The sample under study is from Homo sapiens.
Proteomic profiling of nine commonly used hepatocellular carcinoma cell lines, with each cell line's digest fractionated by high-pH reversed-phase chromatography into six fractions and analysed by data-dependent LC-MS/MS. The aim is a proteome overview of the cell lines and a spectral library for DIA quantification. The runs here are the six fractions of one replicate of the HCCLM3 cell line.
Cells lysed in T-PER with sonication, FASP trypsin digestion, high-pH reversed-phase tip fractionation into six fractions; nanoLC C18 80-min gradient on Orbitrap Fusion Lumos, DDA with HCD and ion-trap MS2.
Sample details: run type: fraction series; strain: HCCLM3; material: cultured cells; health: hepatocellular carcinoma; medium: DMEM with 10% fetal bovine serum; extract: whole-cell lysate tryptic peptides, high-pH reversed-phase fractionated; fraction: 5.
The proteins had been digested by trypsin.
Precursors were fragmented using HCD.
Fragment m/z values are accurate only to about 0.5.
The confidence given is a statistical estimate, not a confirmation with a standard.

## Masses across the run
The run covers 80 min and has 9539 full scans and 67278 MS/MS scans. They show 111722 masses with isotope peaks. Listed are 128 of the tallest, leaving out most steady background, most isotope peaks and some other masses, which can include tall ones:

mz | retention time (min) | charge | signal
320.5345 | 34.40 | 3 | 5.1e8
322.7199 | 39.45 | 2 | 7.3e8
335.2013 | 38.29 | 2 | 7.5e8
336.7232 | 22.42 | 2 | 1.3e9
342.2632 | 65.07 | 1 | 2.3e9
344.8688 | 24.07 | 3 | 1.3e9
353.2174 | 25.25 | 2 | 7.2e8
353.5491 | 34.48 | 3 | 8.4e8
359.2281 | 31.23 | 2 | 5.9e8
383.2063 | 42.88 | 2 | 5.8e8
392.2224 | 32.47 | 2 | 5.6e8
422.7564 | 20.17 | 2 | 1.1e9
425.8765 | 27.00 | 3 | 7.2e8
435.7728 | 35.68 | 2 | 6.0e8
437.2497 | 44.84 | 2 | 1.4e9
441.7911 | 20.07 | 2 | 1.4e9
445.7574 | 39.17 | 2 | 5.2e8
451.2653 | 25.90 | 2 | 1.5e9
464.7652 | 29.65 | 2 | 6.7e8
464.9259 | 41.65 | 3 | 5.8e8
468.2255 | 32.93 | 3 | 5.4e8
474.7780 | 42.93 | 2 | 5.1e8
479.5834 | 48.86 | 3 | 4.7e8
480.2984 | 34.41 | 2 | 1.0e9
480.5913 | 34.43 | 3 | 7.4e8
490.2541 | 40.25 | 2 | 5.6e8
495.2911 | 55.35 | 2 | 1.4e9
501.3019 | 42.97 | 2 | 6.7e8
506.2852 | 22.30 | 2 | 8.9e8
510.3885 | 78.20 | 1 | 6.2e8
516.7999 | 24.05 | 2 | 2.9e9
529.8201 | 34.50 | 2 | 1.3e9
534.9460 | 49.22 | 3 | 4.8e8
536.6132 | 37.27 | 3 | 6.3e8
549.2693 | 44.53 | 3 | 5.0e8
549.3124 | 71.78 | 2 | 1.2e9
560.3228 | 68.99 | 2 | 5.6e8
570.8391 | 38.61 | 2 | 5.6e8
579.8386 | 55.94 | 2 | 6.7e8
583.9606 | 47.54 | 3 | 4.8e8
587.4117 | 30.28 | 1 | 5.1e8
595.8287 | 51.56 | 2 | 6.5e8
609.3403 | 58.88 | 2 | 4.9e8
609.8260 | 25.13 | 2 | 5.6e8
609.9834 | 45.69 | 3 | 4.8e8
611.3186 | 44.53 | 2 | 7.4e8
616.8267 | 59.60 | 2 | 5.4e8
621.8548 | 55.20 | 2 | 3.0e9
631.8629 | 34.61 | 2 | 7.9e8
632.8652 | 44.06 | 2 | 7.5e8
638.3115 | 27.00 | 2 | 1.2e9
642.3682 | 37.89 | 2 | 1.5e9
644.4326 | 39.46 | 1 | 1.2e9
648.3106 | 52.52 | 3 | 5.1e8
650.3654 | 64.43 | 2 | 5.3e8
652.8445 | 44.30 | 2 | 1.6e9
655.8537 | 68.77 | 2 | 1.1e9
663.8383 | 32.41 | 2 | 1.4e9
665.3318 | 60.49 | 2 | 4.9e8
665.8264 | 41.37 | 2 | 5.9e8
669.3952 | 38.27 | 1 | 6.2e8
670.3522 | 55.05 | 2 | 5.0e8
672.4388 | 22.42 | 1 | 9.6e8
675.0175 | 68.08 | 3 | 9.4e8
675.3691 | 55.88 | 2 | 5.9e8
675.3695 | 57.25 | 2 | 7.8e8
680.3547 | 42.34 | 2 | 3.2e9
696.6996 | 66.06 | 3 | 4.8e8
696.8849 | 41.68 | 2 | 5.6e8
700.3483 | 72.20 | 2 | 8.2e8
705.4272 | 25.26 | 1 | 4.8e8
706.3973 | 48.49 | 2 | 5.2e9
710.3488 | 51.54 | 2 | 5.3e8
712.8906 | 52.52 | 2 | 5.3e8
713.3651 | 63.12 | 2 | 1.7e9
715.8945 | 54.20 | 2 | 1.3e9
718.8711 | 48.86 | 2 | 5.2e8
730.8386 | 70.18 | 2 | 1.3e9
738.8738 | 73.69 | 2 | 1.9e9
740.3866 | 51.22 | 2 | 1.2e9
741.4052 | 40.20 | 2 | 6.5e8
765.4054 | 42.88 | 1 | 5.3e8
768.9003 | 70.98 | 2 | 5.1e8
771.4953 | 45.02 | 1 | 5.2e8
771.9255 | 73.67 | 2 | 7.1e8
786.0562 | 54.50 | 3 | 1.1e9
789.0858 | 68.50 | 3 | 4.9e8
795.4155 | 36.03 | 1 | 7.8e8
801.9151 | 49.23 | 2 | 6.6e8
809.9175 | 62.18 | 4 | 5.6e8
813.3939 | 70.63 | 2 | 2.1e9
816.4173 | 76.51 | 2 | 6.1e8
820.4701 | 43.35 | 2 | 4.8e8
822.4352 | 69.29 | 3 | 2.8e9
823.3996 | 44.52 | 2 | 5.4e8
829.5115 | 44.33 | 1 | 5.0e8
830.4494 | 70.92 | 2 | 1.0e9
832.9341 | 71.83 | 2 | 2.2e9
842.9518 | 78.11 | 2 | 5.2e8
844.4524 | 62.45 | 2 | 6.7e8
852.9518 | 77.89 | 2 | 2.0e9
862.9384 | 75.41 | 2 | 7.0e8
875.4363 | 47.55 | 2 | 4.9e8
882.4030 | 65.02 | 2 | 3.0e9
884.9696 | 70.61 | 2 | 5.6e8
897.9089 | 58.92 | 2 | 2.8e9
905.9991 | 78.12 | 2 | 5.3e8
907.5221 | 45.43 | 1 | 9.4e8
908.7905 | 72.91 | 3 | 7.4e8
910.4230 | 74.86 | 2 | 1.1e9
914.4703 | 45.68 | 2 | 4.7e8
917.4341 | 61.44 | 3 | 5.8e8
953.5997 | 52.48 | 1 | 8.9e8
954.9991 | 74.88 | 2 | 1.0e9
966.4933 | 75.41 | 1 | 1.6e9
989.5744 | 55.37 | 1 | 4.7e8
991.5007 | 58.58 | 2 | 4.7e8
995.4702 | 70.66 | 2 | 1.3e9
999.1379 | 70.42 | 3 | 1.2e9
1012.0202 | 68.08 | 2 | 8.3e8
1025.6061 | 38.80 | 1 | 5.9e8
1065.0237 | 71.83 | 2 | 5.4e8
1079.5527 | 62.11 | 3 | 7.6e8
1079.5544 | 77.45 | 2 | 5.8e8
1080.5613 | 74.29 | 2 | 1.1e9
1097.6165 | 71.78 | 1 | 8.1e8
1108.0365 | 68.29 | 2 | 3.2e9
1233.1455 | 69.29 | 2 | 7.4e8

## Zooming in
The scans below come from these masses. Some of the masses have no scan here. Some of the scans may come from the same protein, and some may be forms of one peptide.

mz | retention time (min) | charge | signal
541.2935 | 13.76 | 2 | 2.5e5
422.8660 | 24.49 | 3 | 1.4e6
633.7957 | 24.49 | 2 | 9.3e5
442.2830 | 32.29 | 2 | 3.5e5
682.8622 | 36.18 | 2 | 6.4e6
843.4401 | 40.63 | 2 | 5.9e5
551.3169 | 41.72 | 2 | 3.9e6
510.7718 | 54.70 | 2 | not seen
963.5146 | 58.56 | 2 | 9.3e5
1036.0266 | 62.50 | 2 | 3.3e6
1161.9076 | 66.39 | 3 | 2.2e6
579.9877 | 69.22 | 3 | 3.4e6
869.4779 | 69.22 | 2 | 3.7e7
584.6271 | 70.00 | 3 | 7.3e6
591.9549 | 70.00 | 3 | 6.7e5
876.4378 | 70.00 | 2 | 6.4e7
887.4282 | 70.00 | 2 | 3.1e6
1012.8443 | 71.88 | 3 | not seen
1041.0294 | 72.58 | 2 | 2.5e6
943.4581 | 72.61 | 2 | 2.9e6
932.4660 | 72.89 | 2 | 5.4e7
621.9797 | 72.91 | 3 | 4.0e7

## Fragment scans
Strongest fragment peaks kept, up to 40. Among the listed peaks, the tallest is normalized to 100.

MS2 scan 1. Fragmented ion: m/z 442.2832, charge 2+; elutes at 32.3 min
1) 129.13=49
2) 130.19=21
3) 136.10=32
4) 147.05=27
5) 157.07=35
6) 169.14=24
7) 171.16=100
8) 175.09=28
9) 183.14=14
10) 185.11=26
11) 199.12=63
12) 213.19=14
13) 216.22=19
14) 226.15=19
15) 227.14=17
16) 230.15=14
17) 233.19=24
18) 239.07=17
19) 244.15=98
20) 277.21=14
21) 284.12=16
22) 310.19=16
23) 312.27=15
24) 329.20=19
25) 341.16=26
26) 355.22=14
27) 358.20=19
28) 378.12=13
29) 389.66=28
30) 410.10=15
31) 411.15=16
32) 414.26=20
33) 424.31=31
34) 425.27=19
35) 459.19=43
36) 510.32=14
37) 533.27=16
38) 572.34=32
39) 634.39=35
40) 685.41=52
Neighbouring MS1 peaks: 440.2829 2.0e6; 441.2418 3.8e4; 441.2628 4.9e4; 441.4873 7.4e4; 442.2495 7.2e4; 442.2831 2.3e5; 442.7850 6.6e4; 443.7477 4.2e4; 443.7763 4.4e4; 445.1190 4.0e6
Peptide call: VVLITNPK
Chance of being right: 0.99
Protein: Transmembrane protein 62 (TMEM62, Q0P6H9)
Assigned peaks:
| m/z | ion |
|---|---|
| 129.13 | y1-H2O+ |
| 147.05 | y1+ |
| 171.16 | a2+ |
| 199.12 | b2+ |
| 226.15 | y2-H2O+ |
| 230.15 | y4++ |
| 244.15 | y2+ |
| 284.12 | a3+ |
| 312.27 | b3+ |
| 341.16 | y3-NH3+ |
| 358.20 | y3+ |
| 459.19 | y4+ |
| 572.34 | y5+ |
| 685.41 | y6+ |

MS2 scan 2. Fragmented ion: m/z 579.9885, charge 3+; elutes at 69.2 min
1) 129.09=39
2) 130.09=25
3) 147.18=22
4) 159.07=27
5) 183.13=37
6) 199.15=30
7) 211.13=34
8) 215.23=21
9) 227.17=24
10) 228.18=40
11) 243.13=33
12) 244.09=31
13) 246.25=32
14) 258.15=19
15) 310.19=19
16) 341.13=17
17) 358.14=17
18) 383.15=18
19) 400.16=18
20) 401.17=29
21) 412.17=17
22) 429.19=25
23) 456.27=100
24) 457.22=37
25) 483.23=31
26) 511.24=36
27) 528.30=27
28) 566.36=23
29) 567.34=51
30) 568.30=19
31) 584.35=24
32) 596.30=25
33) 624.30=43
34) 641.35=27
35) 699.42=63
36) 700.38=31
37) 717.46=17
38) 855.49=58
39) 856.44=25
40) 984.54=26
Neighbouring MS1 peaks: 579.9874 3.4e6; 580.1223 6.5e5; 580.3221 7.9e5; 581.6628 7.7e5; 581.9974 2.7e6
Peptide call: AGNWVLIEGVDQPIVK
Chance of being right: 0.99
Protein: 116 kDa U5 small nuclear ribonucleoprotein component (EFTUD2, Q15029)
Assigned peaks:
| m/z | ion |
|---|---|
| 129.09 | b2+ |
| 147.18 | y1+ |
| 159.07 | Imm-W |
| 215.23 | b4++ or a3+ |
| 228.18 | y2-H2O+ |
| 243.13 | b3+ |
| 246.25 | y2+ |
| 401.17 | a4+ |
| 412.17 | b4-NH3+ |
| 429.19 | b4+ |
| 456.27 | y4+ |
| 457.22 | y4+ iso1 |
| 511.24 | b5-NH3+ or b10-H2O++ |
| 528.30 | b5+ |
| 566.36 | y5-H2O+ |
| 567.34 | y5-NH3+ |
| 568.30 | y5-NH3+ iso1 |
| 584.35 | y5+ |
| 624.30 | b6-NH3+ |
| 641.35 | b6+ |
| 699.42 | y6+ |
| 700.38 | y6+ iso1 |
| 855.49 | y8+ |
| 856.44 | y8+ iso1 |
| 984.54 | y9+ |

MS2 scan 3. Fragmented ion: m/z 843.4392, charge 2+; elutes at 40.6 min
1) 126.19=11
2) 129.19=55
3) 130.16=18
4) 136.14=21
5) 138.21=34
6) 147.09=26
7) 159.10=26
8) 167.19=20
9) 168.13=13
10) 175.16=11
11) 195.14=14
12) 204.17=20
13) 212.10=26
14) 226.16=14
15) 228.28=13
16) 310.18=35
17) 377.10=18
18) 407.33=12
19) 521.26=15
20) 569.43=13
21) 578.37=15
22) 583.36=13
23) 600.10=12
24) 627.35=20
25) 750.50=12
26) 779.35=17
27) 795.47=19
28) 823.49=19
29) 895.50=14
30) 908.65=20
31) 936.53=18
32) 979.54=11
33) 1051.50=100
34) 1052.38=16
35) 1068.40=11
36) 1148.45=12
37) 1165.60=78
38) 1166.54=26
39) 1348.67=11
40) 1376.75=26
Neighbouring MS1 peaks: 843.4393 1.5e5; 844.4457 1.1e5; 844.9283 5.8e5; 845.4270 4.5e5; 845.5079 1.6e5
Peptide call: GVWQRPVIDNPNYK
Chance of being right: 0.99
Protein: Calnexin (CANX, P27824)
Assigned peaks:
| m/z | ion |
|---|---|
| 129.19 | a2+ |
| 136.14 | Imm-Y |
| 147.09 | y1+ |
| 159.10 | Imm-W |
| 310.18 | y2+ |
| 521.26 | y4+ |
| 583.36 | b10++ |
| 627.35 | b5+ |
| 750.50 | y6+ |
| 795.47 | a7+ |
| 823.49 | b7+ |
| 936.53 | b8+ |
| 1051.50 | b9+ |
| 1052.38 | b9+ iso1 |
| 1165.60 | b10+ |
| 1166.54 | b10+ iso1 |
| 1348.67 | a12+ |
| 1376.75 | b12+ |

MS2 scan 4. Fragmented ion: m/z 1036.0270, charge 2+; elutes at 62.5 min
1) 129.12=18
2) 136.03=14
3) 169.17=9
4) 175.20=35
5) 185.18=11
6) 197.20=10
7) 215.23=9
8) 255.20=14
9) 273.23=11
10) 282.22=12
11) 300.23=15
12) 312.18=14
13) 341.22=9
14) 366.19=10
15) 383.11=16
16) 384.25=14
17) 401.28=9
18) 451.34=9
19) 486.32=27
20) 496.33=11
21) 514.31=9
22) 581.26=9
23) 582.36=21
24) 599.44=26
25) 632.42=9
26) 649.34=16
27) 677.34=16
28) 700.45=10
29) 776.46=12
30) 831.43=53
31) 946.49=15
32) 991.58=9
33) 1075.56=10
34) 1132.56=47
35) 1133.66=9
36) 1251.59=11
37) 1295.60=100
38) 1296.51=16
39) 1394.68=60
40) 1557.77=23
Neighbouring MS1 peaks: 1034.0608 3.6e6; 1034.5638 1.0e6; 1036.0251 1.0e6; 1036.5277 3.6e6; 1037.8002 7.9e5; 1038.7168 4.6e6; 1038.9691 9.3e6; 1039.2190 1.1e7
Peptide call: KGNTLYVYGEDMTPTLLR
Chance of being right: 0.99
Protein: Negative elongation factor E (NELFE, P18615)
Assigned peaks:
| m/z | ion |
|---|---|
| 136.03 | Imm-Y |
| 169.17 | b2-NH3+ |
| 175.20 | y1+ |
| 282.22 | b3-H2O+ |
| 300.23 | b3+ |
| 383.11 | b4-H2O+ |
| 401.28 | y3+ or b4+ |
| 486.32 | a5+ |
| 496.33 | b5-H2O+ |
| 514.31 | b5+ |
| 582.36 | y5-NH3+ |
| 599.44 | y5+ |
| 649.34 | a6+ |
| 677.34 | b6+ |
| 700.45 | y6+ |
| 776.46 | b7+ |
| 831.43 | y7+ |
| 946.49 | y8+ |
| 1075.56 | y9+ |
| 1132.56 | y10+ |
| 1133.66 | y10+ iso1 |
| 1295.60 | y11+ |
| 1296.51 | y11+ iso1 |
| 1394.68 | y12+ |
| 1557.77 | y13+ |

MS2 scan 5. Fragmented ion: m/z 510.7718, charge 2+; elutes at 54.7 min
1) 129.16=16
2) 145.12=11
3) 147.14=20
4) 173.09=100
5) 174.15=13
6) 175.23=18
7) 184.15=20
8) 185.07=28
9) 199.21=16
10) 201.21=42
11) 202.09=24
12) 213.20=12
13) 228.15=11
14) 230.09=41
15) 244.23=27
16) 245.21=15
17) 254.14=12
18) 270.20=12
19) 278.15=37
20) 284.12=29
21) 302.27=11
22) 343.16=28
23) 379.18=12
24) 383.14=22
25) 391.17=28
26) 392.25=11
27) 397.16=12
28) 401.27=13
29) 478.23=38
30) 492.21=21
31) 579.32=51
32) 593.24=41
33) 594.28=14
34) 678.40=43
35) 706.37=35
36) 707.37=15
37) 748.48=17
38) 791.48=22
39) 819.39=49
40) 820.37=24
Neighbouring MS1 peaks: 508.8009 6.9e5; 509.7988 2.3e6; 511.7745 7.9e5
Peptide call: NDLVSTLMK
Chance of being right: 0.99
Protein: Unconventional myosin-Ie (MYO1E, Q12965)
Assigned peaks:
| m/z | ion |
|---|---|
| 129.16 | y1-H2O+ |
| 147.14 | y1+ |
| 230.09 | b2+ |
| 278.15 | y2+ |
| 343.16 | b3+ |
| 391.17 | y3+ |
| 492.21 | y4+ |
| 579.32 | y5+ |
| 678.40 | y6+ |
| 791.48 | y7+ |

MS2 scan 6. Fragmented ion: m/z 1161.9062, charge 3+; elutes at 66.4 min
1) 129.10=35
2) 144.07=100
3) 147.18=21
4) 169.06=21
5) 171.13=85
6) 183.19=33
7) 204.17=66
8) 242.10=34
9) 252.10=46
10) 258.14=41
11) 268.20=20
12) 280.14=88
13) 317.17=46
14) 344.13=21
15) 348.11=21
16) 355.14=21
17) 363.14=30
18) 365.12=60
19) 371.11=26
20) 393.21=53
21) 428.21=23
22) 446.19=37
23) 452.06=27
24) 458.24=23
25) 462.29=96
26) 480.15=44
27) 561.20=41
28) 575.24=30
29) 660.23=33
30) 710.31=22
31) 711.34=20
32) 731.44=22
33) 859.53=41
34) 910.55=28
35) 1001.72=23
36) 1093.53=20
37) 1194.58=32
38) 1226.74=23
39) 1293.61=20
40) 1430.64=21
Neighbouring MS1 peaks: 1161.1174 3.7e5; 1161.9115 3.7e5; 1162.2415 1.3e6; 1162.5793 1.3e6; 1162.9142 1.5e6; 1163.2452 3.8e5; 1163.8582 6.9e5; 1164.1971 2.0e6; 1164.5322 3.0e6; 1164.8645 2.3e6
Peptide call: unassigned

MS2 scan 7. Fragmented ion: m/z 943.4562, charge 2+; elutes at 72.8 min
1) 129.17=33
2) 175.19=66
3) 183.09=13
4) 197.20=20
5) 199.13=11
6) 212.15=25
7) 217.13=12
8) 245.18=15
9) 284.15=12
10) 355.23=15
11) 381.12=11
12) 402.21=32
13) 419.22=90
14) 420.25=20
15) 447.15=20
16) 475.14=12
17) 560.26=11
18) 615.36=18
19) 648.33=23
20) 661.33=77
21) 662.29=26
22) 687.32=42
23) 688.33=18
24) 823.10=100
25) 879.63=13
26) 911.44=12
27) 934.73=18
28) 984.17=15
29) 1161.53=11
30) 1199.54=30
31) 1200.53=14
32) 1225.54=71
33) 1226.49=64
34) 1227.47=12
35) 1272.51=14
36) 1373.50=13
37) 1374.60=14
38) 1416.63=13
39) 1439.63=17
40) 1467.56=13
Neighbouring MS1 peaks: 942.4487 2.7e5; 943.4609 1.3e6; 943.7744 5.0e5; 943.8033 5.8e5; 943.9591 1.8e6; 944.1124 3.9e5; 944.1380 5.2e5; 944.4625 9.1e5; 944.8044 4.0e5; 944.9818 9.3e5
Peptide call: KIPNPDFFEDLEPFR and a sodium ion in place of a proton (+21.982 Da), position not fixed by the fragments
Chance of being right: 0.40
Protein: Calnexin (CANX, P27824), if the peptide is right
Assigned peaks:
| m/z | ion |
|---|---|
| 175.19 | y1+ |
| 402.21 | y3-NH3+ |
| 419.22 | y3+ |
| 420.25 | y3+ iso1 |
| 661.33 | y5+ |
| 662.29 | y5+ iso1 |
| 687.32 | b6+ |
| 688.33 | b6+ iso1 |
| 823.10 | y13++ |
| 879.63 | y14++ |
| 934.73 | precursor-H2O++ |
| 1199.54 | y9+ |
| 1200.53 | y9+ iso1 |
| 1225.54 | b10+ |
| 1226.49 | b10+ iso1 |
| 1416.63 | y11-NH3+ |
| 1439.63 | a12+ |
| 1467.56 | b12+ |

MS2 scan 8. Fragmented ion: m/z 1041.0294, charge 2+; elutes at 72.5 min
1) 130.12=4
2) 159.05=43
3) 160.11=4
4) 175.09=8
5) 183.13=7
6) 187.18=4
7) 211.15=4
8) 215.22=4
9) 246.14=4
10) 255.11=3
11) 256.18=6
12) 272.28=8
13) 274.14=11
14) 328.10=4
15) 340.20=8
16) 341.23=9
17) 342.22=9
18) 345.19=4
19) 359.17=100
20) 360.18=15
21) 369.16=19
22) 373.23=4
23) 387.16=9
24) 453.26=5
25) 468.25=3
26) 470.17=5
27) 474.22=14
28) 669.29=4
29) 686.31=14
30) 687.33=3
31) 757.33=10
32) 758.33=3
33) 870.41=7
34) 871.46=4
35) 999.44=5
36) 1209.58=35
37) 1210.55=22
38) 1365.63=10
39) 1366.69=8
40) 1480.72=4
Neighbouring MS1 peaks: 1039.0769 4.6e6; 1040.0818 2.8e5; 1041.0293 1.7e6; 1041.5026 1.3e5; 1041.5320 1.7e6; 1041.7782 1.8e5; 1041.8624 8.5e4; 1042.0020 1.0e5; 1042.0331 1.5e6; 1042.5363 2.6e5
Peptide call: ISWLTN(deam)GVPIEIAPDDPSR
Chance of being right: 0.40
Protein: Neuronal cell adhesion molecule (NRCAM, Q92823), if the peptide is right
Assigned peaks:
| m/z | ion |
|---|---|
| 159.05 | Imm-W |
| 175.09 | y1+ |
| 183.13 | b2-H2O+ |
| 341.23 | y3-H2O+ |
| 342.22 | y3-NH3+ |
| 359.17 | y3+ or a3+ |
| 369.16 | b3-H2O+ |
| 387.16 | b3+ |
| 474.22 | y4+ |
| 669.29 | y6-NH3+ |
| 686.31 | y6+ |
| 687.33 | y6+ iso1 |
| 757.33 | y7+ |
| 758.33 | y7+ iso1 |
| 870.41 | y8+ |
| 871.46 | y8+ iso1 |
| 999.44 | y9+ |
| 1209.58 | y11+ |
| 1210.55 | y11+ iso1 |
| 1365.63 | y13+ |
| 1366.69 | y13+ iso1 |
| 1480.72 | y14+ |

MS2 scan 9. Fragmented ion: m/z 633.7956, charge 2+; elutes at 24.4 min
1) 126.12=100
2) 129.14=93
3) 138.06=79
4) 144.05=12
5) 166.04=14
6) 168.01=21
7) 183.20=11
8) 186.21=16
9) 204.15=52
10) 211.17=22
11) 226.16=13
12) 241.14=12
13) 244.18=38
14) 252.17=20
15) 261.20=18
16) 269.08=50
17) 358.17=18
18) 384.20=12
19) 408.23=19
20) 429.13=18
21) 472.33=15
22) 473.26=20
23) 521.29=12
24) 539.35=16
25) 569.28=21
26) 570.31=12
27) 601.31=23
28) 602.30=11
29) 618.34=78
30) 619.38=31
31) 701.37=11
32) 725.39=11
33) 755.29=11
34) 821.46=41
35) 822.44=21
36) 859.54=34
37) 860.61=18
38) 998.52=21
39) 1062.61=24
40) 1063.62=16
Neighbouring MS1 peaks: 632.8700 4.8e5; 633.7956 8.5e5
Peptide call: MHC(cam)LWHGTPK
Chance of being right: 0.99
Protein: Pumilio homolog 3 (PUM3, Q15397)
Assigned peaks:
| m/z | ion |
|---|---|
| 129.14 | y1-H2O+ |
| 226.16 | y2-H2O+ |
| 241.14 | a2+ |
| 244.18 | y2+ |
| 261.20 | y5-H2O++ |
| 269.08 | b2+ |
| 384.20 | y4-H2O+ |
| 429.13 | b3+ |
| 521.29 | y5-H2O+ |
| 539.35 | y5+ |
| 725.39 | y6+ |
| 821.46 | y7-NH3+ |
| 822.44 | y7-NH3+ iso1 |
| 998.52 | y8+ |

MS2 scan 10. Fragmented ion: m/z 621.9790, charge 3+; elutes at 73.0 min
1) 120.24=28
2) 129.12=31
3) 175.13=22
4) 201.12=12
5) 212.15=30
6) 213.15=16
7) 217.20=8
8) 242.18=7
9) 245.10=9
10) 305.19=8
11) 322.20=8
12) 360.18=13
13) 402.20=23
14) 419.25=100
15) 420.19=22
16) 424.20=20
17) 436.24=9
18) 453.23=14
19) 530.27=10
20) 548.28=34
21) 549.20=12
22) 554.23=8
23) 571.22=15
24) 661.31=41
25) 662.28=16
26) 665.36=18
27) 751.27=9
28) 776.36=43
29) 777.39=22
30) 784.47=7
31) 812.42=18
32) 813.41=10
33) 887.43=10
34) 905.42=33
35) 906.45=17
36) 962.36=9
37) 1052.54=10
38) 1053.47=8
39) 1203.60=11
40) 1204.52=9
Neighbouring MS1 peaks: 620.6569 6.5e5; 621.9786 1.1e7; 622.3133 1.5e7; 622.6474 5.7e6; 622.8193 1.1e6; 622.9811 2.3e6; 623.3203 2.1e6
Peptide call: KIPNPDFFEDLEPFR
Chance of being right: 0.99
Protein: Calnexin (CANX, P27824)
Assigned peaks:
| m/z | ion |
|---|---|
| 120.24 | Imm-F |
| 175.13 | y1+ |
| 242.18 | b2+ |
| 305.19 | y2-NH3+ |
| 322.20 | y2+ |
| 402.20 | y3-NH3+ |
| 419.25 | y3+ |
| 420.19 | y3+ iso1 |
| 436.24 | b4-NH3+ |
| 453.23 | b4+ or y7++ |
| 530.27 | y4-H2O+ |
| 548.28 | y4+ |
| 549.20 | y4+ iso1 |
| 661.31 | y5+ |
| 662.28 | y5+ iso1 |
| 665.36 | b6+ |
| 776.36 | y6+ |
| 777.39 | y6+ iso1 |
| 784.47 | a7+ |
| 812.42 | b7+ |
| 813.41 | b7+ iso1 |
| 887.43 | y7-H2O+ |
| 905.42 | y7+ |
| 906.45 | y7+ iso1 |
| 1052.54 | y8+ |
| 1053.47 | y8+ iso1 |
| 1203.60 | b10+ |
| 1204.52 | b10+ iso1 |

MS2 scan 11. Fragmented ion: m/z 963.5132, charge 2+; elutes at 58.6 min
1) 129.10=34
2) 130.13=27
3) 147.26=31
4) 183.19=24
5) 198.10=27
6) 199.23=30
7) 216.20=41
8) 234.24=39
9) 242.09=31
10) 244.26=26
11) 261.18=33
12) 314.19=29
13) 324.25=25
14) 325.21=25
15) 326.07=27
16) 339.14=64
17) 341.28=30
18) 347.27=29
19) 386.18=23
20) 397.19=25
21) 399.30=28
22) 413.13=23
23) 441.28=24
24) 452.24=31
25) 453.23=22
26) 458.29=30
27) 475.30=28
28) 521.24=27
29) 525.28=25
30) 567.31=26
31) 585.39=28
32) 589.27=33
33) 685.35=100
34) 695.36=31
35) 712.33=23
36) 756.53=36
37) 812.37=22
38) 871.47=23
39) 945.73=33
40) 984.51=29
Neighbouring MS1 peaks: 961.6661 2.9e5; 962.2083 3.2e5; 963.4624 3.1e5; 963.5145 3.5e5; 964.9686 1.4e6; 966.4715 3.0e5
Peptide call: QSQGNSQVLLDAPIQLSK
Chance of being right: 0.99
Protein: ATP-binding cassette sub-family F member 3 (ABCF3, Q9NUQ8)
Assigned peaks:
| m/z | ion |
|---|---|
| 129.10 | y1-H2O+ |
| 147.26 | y1+ |
| 198.10 | b2-H2O+ |
| 216.20 | b2+ |
| 234.24 | y2+ |
| 326.07 | b3-H2O+ |
| 347.27 | y3+ |
| 458.29 | y4-NH3+ |
| 475.30 | y4+ |
| 585.39 | b6-NH3+ |
| 685.35 | y6+ |
| 712.33 | b7-H2O+ |
| 756.53 | y7+ |
| 812.37 | b8-NH3+ |
| 871.47 | y8+ |
| 984.51 | y9+ |

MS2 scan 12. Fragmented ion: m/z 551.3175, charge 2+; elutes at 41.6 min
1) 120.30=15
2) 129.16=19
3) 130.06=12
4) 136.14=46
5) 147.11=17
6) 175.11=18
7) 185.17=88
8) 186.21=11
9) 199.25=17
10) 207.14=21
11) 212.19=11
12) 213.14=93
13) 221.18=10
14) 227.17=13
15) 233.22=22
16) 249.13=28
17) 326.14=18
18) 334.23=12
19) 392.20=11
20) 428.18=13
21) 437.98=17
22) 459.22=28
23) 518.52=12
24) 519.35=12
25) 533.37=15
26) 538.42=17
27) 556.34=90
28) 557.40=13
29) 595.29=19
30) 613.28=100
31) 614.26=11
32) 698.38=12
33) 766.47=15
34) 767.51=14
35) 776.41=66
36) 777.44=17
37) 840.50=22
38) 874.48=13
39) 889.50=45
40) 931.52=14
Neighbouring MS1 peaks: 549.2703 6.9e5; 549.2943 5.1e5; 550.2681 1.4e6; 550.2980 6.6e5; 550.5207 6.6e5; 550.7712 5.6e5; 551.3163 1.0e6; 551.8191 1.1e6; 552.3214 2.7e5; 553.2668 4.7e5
Peptide call: VLLYGPPGTGK
Chance of being right: 0.95
Alternatives: VILYGPPGTGK, probability 0.05
I/L variants: identical fragment masses.
Protein: 26S proteasome regulatory subunit 8 (PSMC5, P62195) (or a close relative)
Assigned peaks, taking the likeliest candidate:
| m/z | ion |
|---|---|
| 129.16 | y1-H2O+ |
| 136.14 | Imm-Y |
| 147.11 | y1+ |
| 185.17 | a2+ |
| 213.14 | b2+ |
| 326.14 | b3+ |
| 459.22 | y5+ |
| 556.34 | y6+ |
| 557.40 | y6+ iso1 |
| 595.29 | y7-H2O+ |
| 613.28 | y7+ |
| 614.26 | y7+ iso1 |
| 776.41 | y8+ |
| 777.44 | y8+ iso1 |
| 889.50 | y9+ |

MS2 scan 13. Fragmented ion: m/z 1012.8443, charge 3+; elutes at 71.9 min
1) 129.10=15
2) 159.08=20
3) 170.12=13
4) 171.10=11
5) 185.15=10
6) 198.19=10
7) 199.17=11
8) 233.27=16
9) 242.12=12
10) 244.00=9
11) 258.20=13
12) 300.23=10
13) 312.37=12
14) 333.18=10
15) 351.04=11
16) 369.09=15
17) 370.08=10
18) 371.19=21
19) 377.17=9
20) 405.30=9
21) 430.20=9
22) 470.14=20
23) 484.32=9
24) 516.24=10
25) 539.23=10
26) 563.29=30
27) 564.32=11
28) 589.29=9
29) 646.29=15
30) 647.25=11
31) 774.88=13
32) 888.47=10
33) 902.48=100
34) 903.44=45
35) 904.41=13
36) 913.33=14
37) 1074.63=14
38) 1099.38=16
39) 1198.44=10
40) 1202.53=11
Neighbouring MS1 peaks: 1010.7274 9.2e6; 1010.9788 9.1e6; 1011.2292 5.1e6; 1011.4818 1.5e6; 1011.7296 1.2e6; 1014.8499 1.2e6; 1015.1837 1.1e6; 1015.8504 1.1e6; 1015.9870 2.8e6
Peptide call: QSTSFLVLQEILESEEKGDPNKPSGFR as its M+1 isotope
Chance of being right: 0.50
Protein: PDZ and LIM domain protein 1 (PDLIM1, O00151), if the peptide is right
Assigned peaks:
| m/z | ion |
|---|---|
| 198.19 | b2-H2O+ |
| 199.17 | b2-NH3+ |
| 563.29 | y5+ |
| 564.32 | y5+ iso1 |
| 646.29 | b6-H2O+ |
| 774.88 | y14++ |
| 902.48 | y8+ |
| 903.44 | y8+ iso1 |
| 1074.63 | y10+ |
| 1202.53 | y11+ |

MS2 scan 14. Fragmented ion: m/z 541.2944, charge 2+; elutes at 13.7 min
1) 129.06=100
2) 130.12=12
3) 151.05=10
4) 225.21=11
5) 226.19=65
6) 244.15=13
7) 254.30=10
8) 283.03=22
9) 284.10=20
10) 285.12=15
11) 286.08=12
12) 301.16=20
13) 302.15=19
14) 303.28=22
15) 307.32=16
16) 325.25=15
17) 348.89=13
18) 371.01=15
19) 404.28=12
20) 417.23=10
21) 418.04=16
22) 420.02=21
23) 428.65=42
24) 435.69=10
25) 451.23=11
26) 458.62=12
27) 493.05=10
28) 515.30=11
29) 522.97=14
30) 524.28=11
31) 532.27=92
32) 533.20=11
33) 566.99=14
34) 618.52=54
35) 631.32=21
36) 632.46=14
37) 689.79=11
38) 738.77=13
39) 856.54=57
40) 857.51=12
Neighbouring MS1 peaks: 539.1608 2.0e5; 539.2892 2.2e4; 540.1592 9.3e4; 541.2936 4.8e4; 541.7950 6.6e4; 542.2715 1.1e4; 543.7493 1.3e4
Peptide call: PKPQVPQC(cam)K
Chance of being right: 0.99
Protein: Unconventional myosin-Ie (MYO1E, Q12965)
Assigned peaks:
| m/z | ion |
|---|---|
| 129.06 | y1-H2O+ |
| 226.19 | b2+ |
| 417.23 | y3-H2O+ |
| 428.65 | y7++ |
| 451.23 | b4+ |
| 493.05 | y8++ |
| 515.30 | y4-NH3+ |
| 631.32 | y5+ |
| 856.54 | y7+ |
| 857.51 | y7+ iso1 |

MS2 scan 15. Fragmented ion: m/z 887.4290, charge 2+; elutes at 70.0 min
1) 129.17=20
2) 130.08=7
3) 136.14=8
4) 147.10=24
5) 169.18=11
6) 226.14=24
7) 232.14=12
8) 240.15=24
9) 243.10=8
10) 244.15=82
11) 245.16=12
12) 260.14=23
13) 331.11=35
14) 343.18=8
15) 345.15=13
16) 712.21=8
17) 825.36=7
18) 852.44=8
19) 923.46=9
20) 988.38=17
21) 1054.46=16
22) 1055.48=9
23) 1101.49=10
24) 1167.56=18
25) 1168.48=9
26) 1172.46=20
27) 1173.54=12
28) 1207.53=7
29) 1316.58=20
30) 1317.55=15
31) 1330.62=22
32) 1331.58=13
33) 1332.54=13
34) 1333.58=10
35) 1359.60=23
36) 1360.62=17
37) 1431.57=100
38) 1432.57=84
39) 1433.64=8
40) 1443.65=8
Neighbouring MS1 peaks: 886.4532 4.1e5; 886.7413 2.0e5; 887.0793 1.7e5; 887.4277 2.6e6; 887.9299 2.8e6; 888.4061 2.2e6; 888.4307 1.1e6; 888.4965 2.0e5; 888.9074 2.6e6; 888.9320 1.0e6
Peptide call: VC(cam)ALYIMAGTVDDVPK with a sodium ion in place of a proton (+21.982 Da) (unlocalised)
Chance of being right: 0.90
Protein: Malectin (MLEC, Q14165)
Assigned peaks:
| m/z | ion |
|---|---|
| 129.17 | y1-H2O+ |
| 136.14 | Imm-Y |
| 147.10 | y1+ |
| 226.14 | y2-H2O+ |
| 232.14 | a2+ |
| 243.10 | b2-NH3+ |
| 244.15 | y2+ |
| 260.14 | b2+ |
| 331.11 | b3+ |
| 343.18 | y3+ |
| 852.44 | y8+ |
| 923.46 | y9+ |
| 1054.46 | y10+ |
| 1055.48 | y10+ iso1 |
| 1167.56 | y11+ |
| 1168.48 | y11+ iso1 |
| 1316.58 | b12+ |
| 1317.55 | b12+ iso1 |
| 1330.62 | y12+ |
| 1331.58 | y12+ iso1 |
| 1431.57 | b13+ |
| 1432.57 | b13+ iso1 |
| 1443.65 | y13+ |

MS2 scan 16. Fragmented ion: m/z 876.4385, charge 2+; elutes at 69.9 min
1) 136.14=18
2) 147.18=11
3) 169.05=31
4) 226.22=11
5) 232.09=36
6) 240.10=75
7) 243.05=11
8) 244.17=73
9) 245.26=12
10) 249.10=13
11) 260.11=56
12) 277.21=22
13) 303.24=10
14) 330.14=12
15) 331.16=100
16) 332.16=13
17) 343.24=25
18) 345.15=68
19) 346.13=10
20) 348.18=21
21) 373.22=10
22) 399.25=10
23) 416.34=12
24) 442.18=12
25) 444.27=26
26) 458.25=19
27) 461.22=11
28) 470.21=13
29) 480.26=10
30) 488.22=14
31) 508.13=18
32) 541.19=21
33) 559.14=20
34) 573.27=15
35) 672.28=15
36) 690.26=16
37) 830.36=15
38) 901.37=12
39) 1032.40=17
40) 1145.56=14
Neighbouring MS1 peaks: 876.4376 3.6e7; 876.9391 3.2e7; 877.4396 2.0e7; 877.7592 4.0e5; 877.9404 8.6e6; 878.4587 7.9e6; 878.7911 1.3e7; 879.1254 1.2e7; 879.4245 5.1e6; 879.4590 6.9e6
Compared with scan 15, the neutral mass is about 21.98 Da lighter. Shared peaks include that scan's b2+, b3+, y1+, y2+ and y3+. Moved by the same mass: scan 15's y8+ to 830.36, y9+ to 901.37, y10+ to 1032.40, y11+ to 1145.56.
Peptide call: VC(cam)ALYIMAGTVDDVPK
Chance of being right: 0.99
Protein: Malectin (MLEC, Q14165)
Assigned peaks:
| m/z | ion |
|---|---|
| 136.14 | Imm-Y |
| 147.18 | y1+ |
| 226.22 | y2-H2O+ |
| 232.09 | a2+ |
| 243.05 | b2-NH3+ |
| 244.17 | y2+ |
| 260.11 | b2+ |
| 303.24 | a3+ |
| 331.16 | b3+ |
| 343.24 | y3+ |
| 442.18 | y9-H2O++ |
| 444.27 | b4+ |
| 458.25 | y4+ |
| 573.27 | y5+ |
| 672.28 | y6+ |
| 830.36 | y8+ |
| 901.37 | y9+ |
| 1032.40 | y10+ |
| 1145.56 | y11+ |

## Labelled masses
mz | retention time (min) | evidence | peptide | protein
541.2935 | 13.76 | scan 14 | PKPQVPQC(cam)K | MYO1E
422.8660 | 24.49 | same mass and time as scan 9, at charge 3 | MHC(cam)LWHGTPK | PUM3
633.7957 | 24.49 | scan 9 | MHC(cam)LWHGTPK | PUM3
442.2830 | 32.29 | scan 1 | VVLITNPK | TMEM62
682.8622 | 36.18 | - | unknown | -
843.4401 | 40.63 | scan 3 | GVWQRPVIDNPNYK | CANX
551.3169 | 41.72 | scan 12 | VLLYGPPGTGK | PSMC5 (or a close relative)
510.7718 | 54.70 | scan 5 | NDLVSTLMK | MYO1E
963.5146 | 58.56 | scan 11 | QSQGNSQVLLDAPIQLSK | ABCF3
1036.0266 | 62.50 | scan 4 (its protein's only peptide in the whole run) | KGNTLYVYGEDMTPTLLR | NELFE (rests on one peptide)
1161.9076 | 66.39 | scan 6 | unknown | -
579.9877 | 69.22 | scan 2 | AGNWVLIEGVDQPIVK | EFTUD2
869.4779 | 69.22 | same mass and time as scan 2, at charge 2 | AGNWVLIEGVDQPIVK | EFTUD2
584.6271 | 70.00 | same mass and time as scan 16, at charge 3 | VC(cam)ALYIMAGTVDDVPK | MLEC
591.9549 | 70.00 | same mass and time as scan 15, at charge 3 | VC(cam)ALYIMAGTVDDVPK and a sodium ion in place of a proton (+21.982 Da), position not fixed by the fragments | MLEC
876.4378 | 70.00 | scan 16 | VC(cam)ALYIMAGTVDDVPK | MLEC
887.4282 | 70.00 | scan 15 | VC(cam)ALYIMAGTVDDVPK and a sodium ion in place of a proton (+21.982 Da), position not fixed by the fragments | MLEC
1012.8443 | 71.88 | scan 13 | QSTSFLVLQEILESEEKGDPNKPSGFR as its M+1 isotope (uncertain) | PDLIM1, if the peptide is right
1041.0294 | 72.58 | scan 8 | ISWLTN(deam)GVPIEIAPDDPSR (only a guess) | NRCAM, if the peptide is right
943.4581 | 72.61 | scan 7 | KIPNPDFFEDLEPFR with a sodium ion in place of a proton (+21.982 Da); the site is not settled (only a guess) | CANX, if the peptide is right
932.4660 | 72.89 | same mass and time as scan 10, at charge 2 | KIPNPDFFEDLEPFR | CANX
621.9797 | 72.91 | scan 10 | KIPNPDFFEDLEPFR | CANX

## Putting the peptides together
- Scans 3 and 10: 2 peptides of Calnexin (CANX, P27824). These scans cover residues 367-380 and 401-415 of its 592 residues. Scan 7 may belong here too.
- Scans 5 and 14: 2 peptides of Unconventional myosin-Ie (MYO1E, Q12965). These scans cover residues 570-578 and 1049-1057 of its 1108 residues.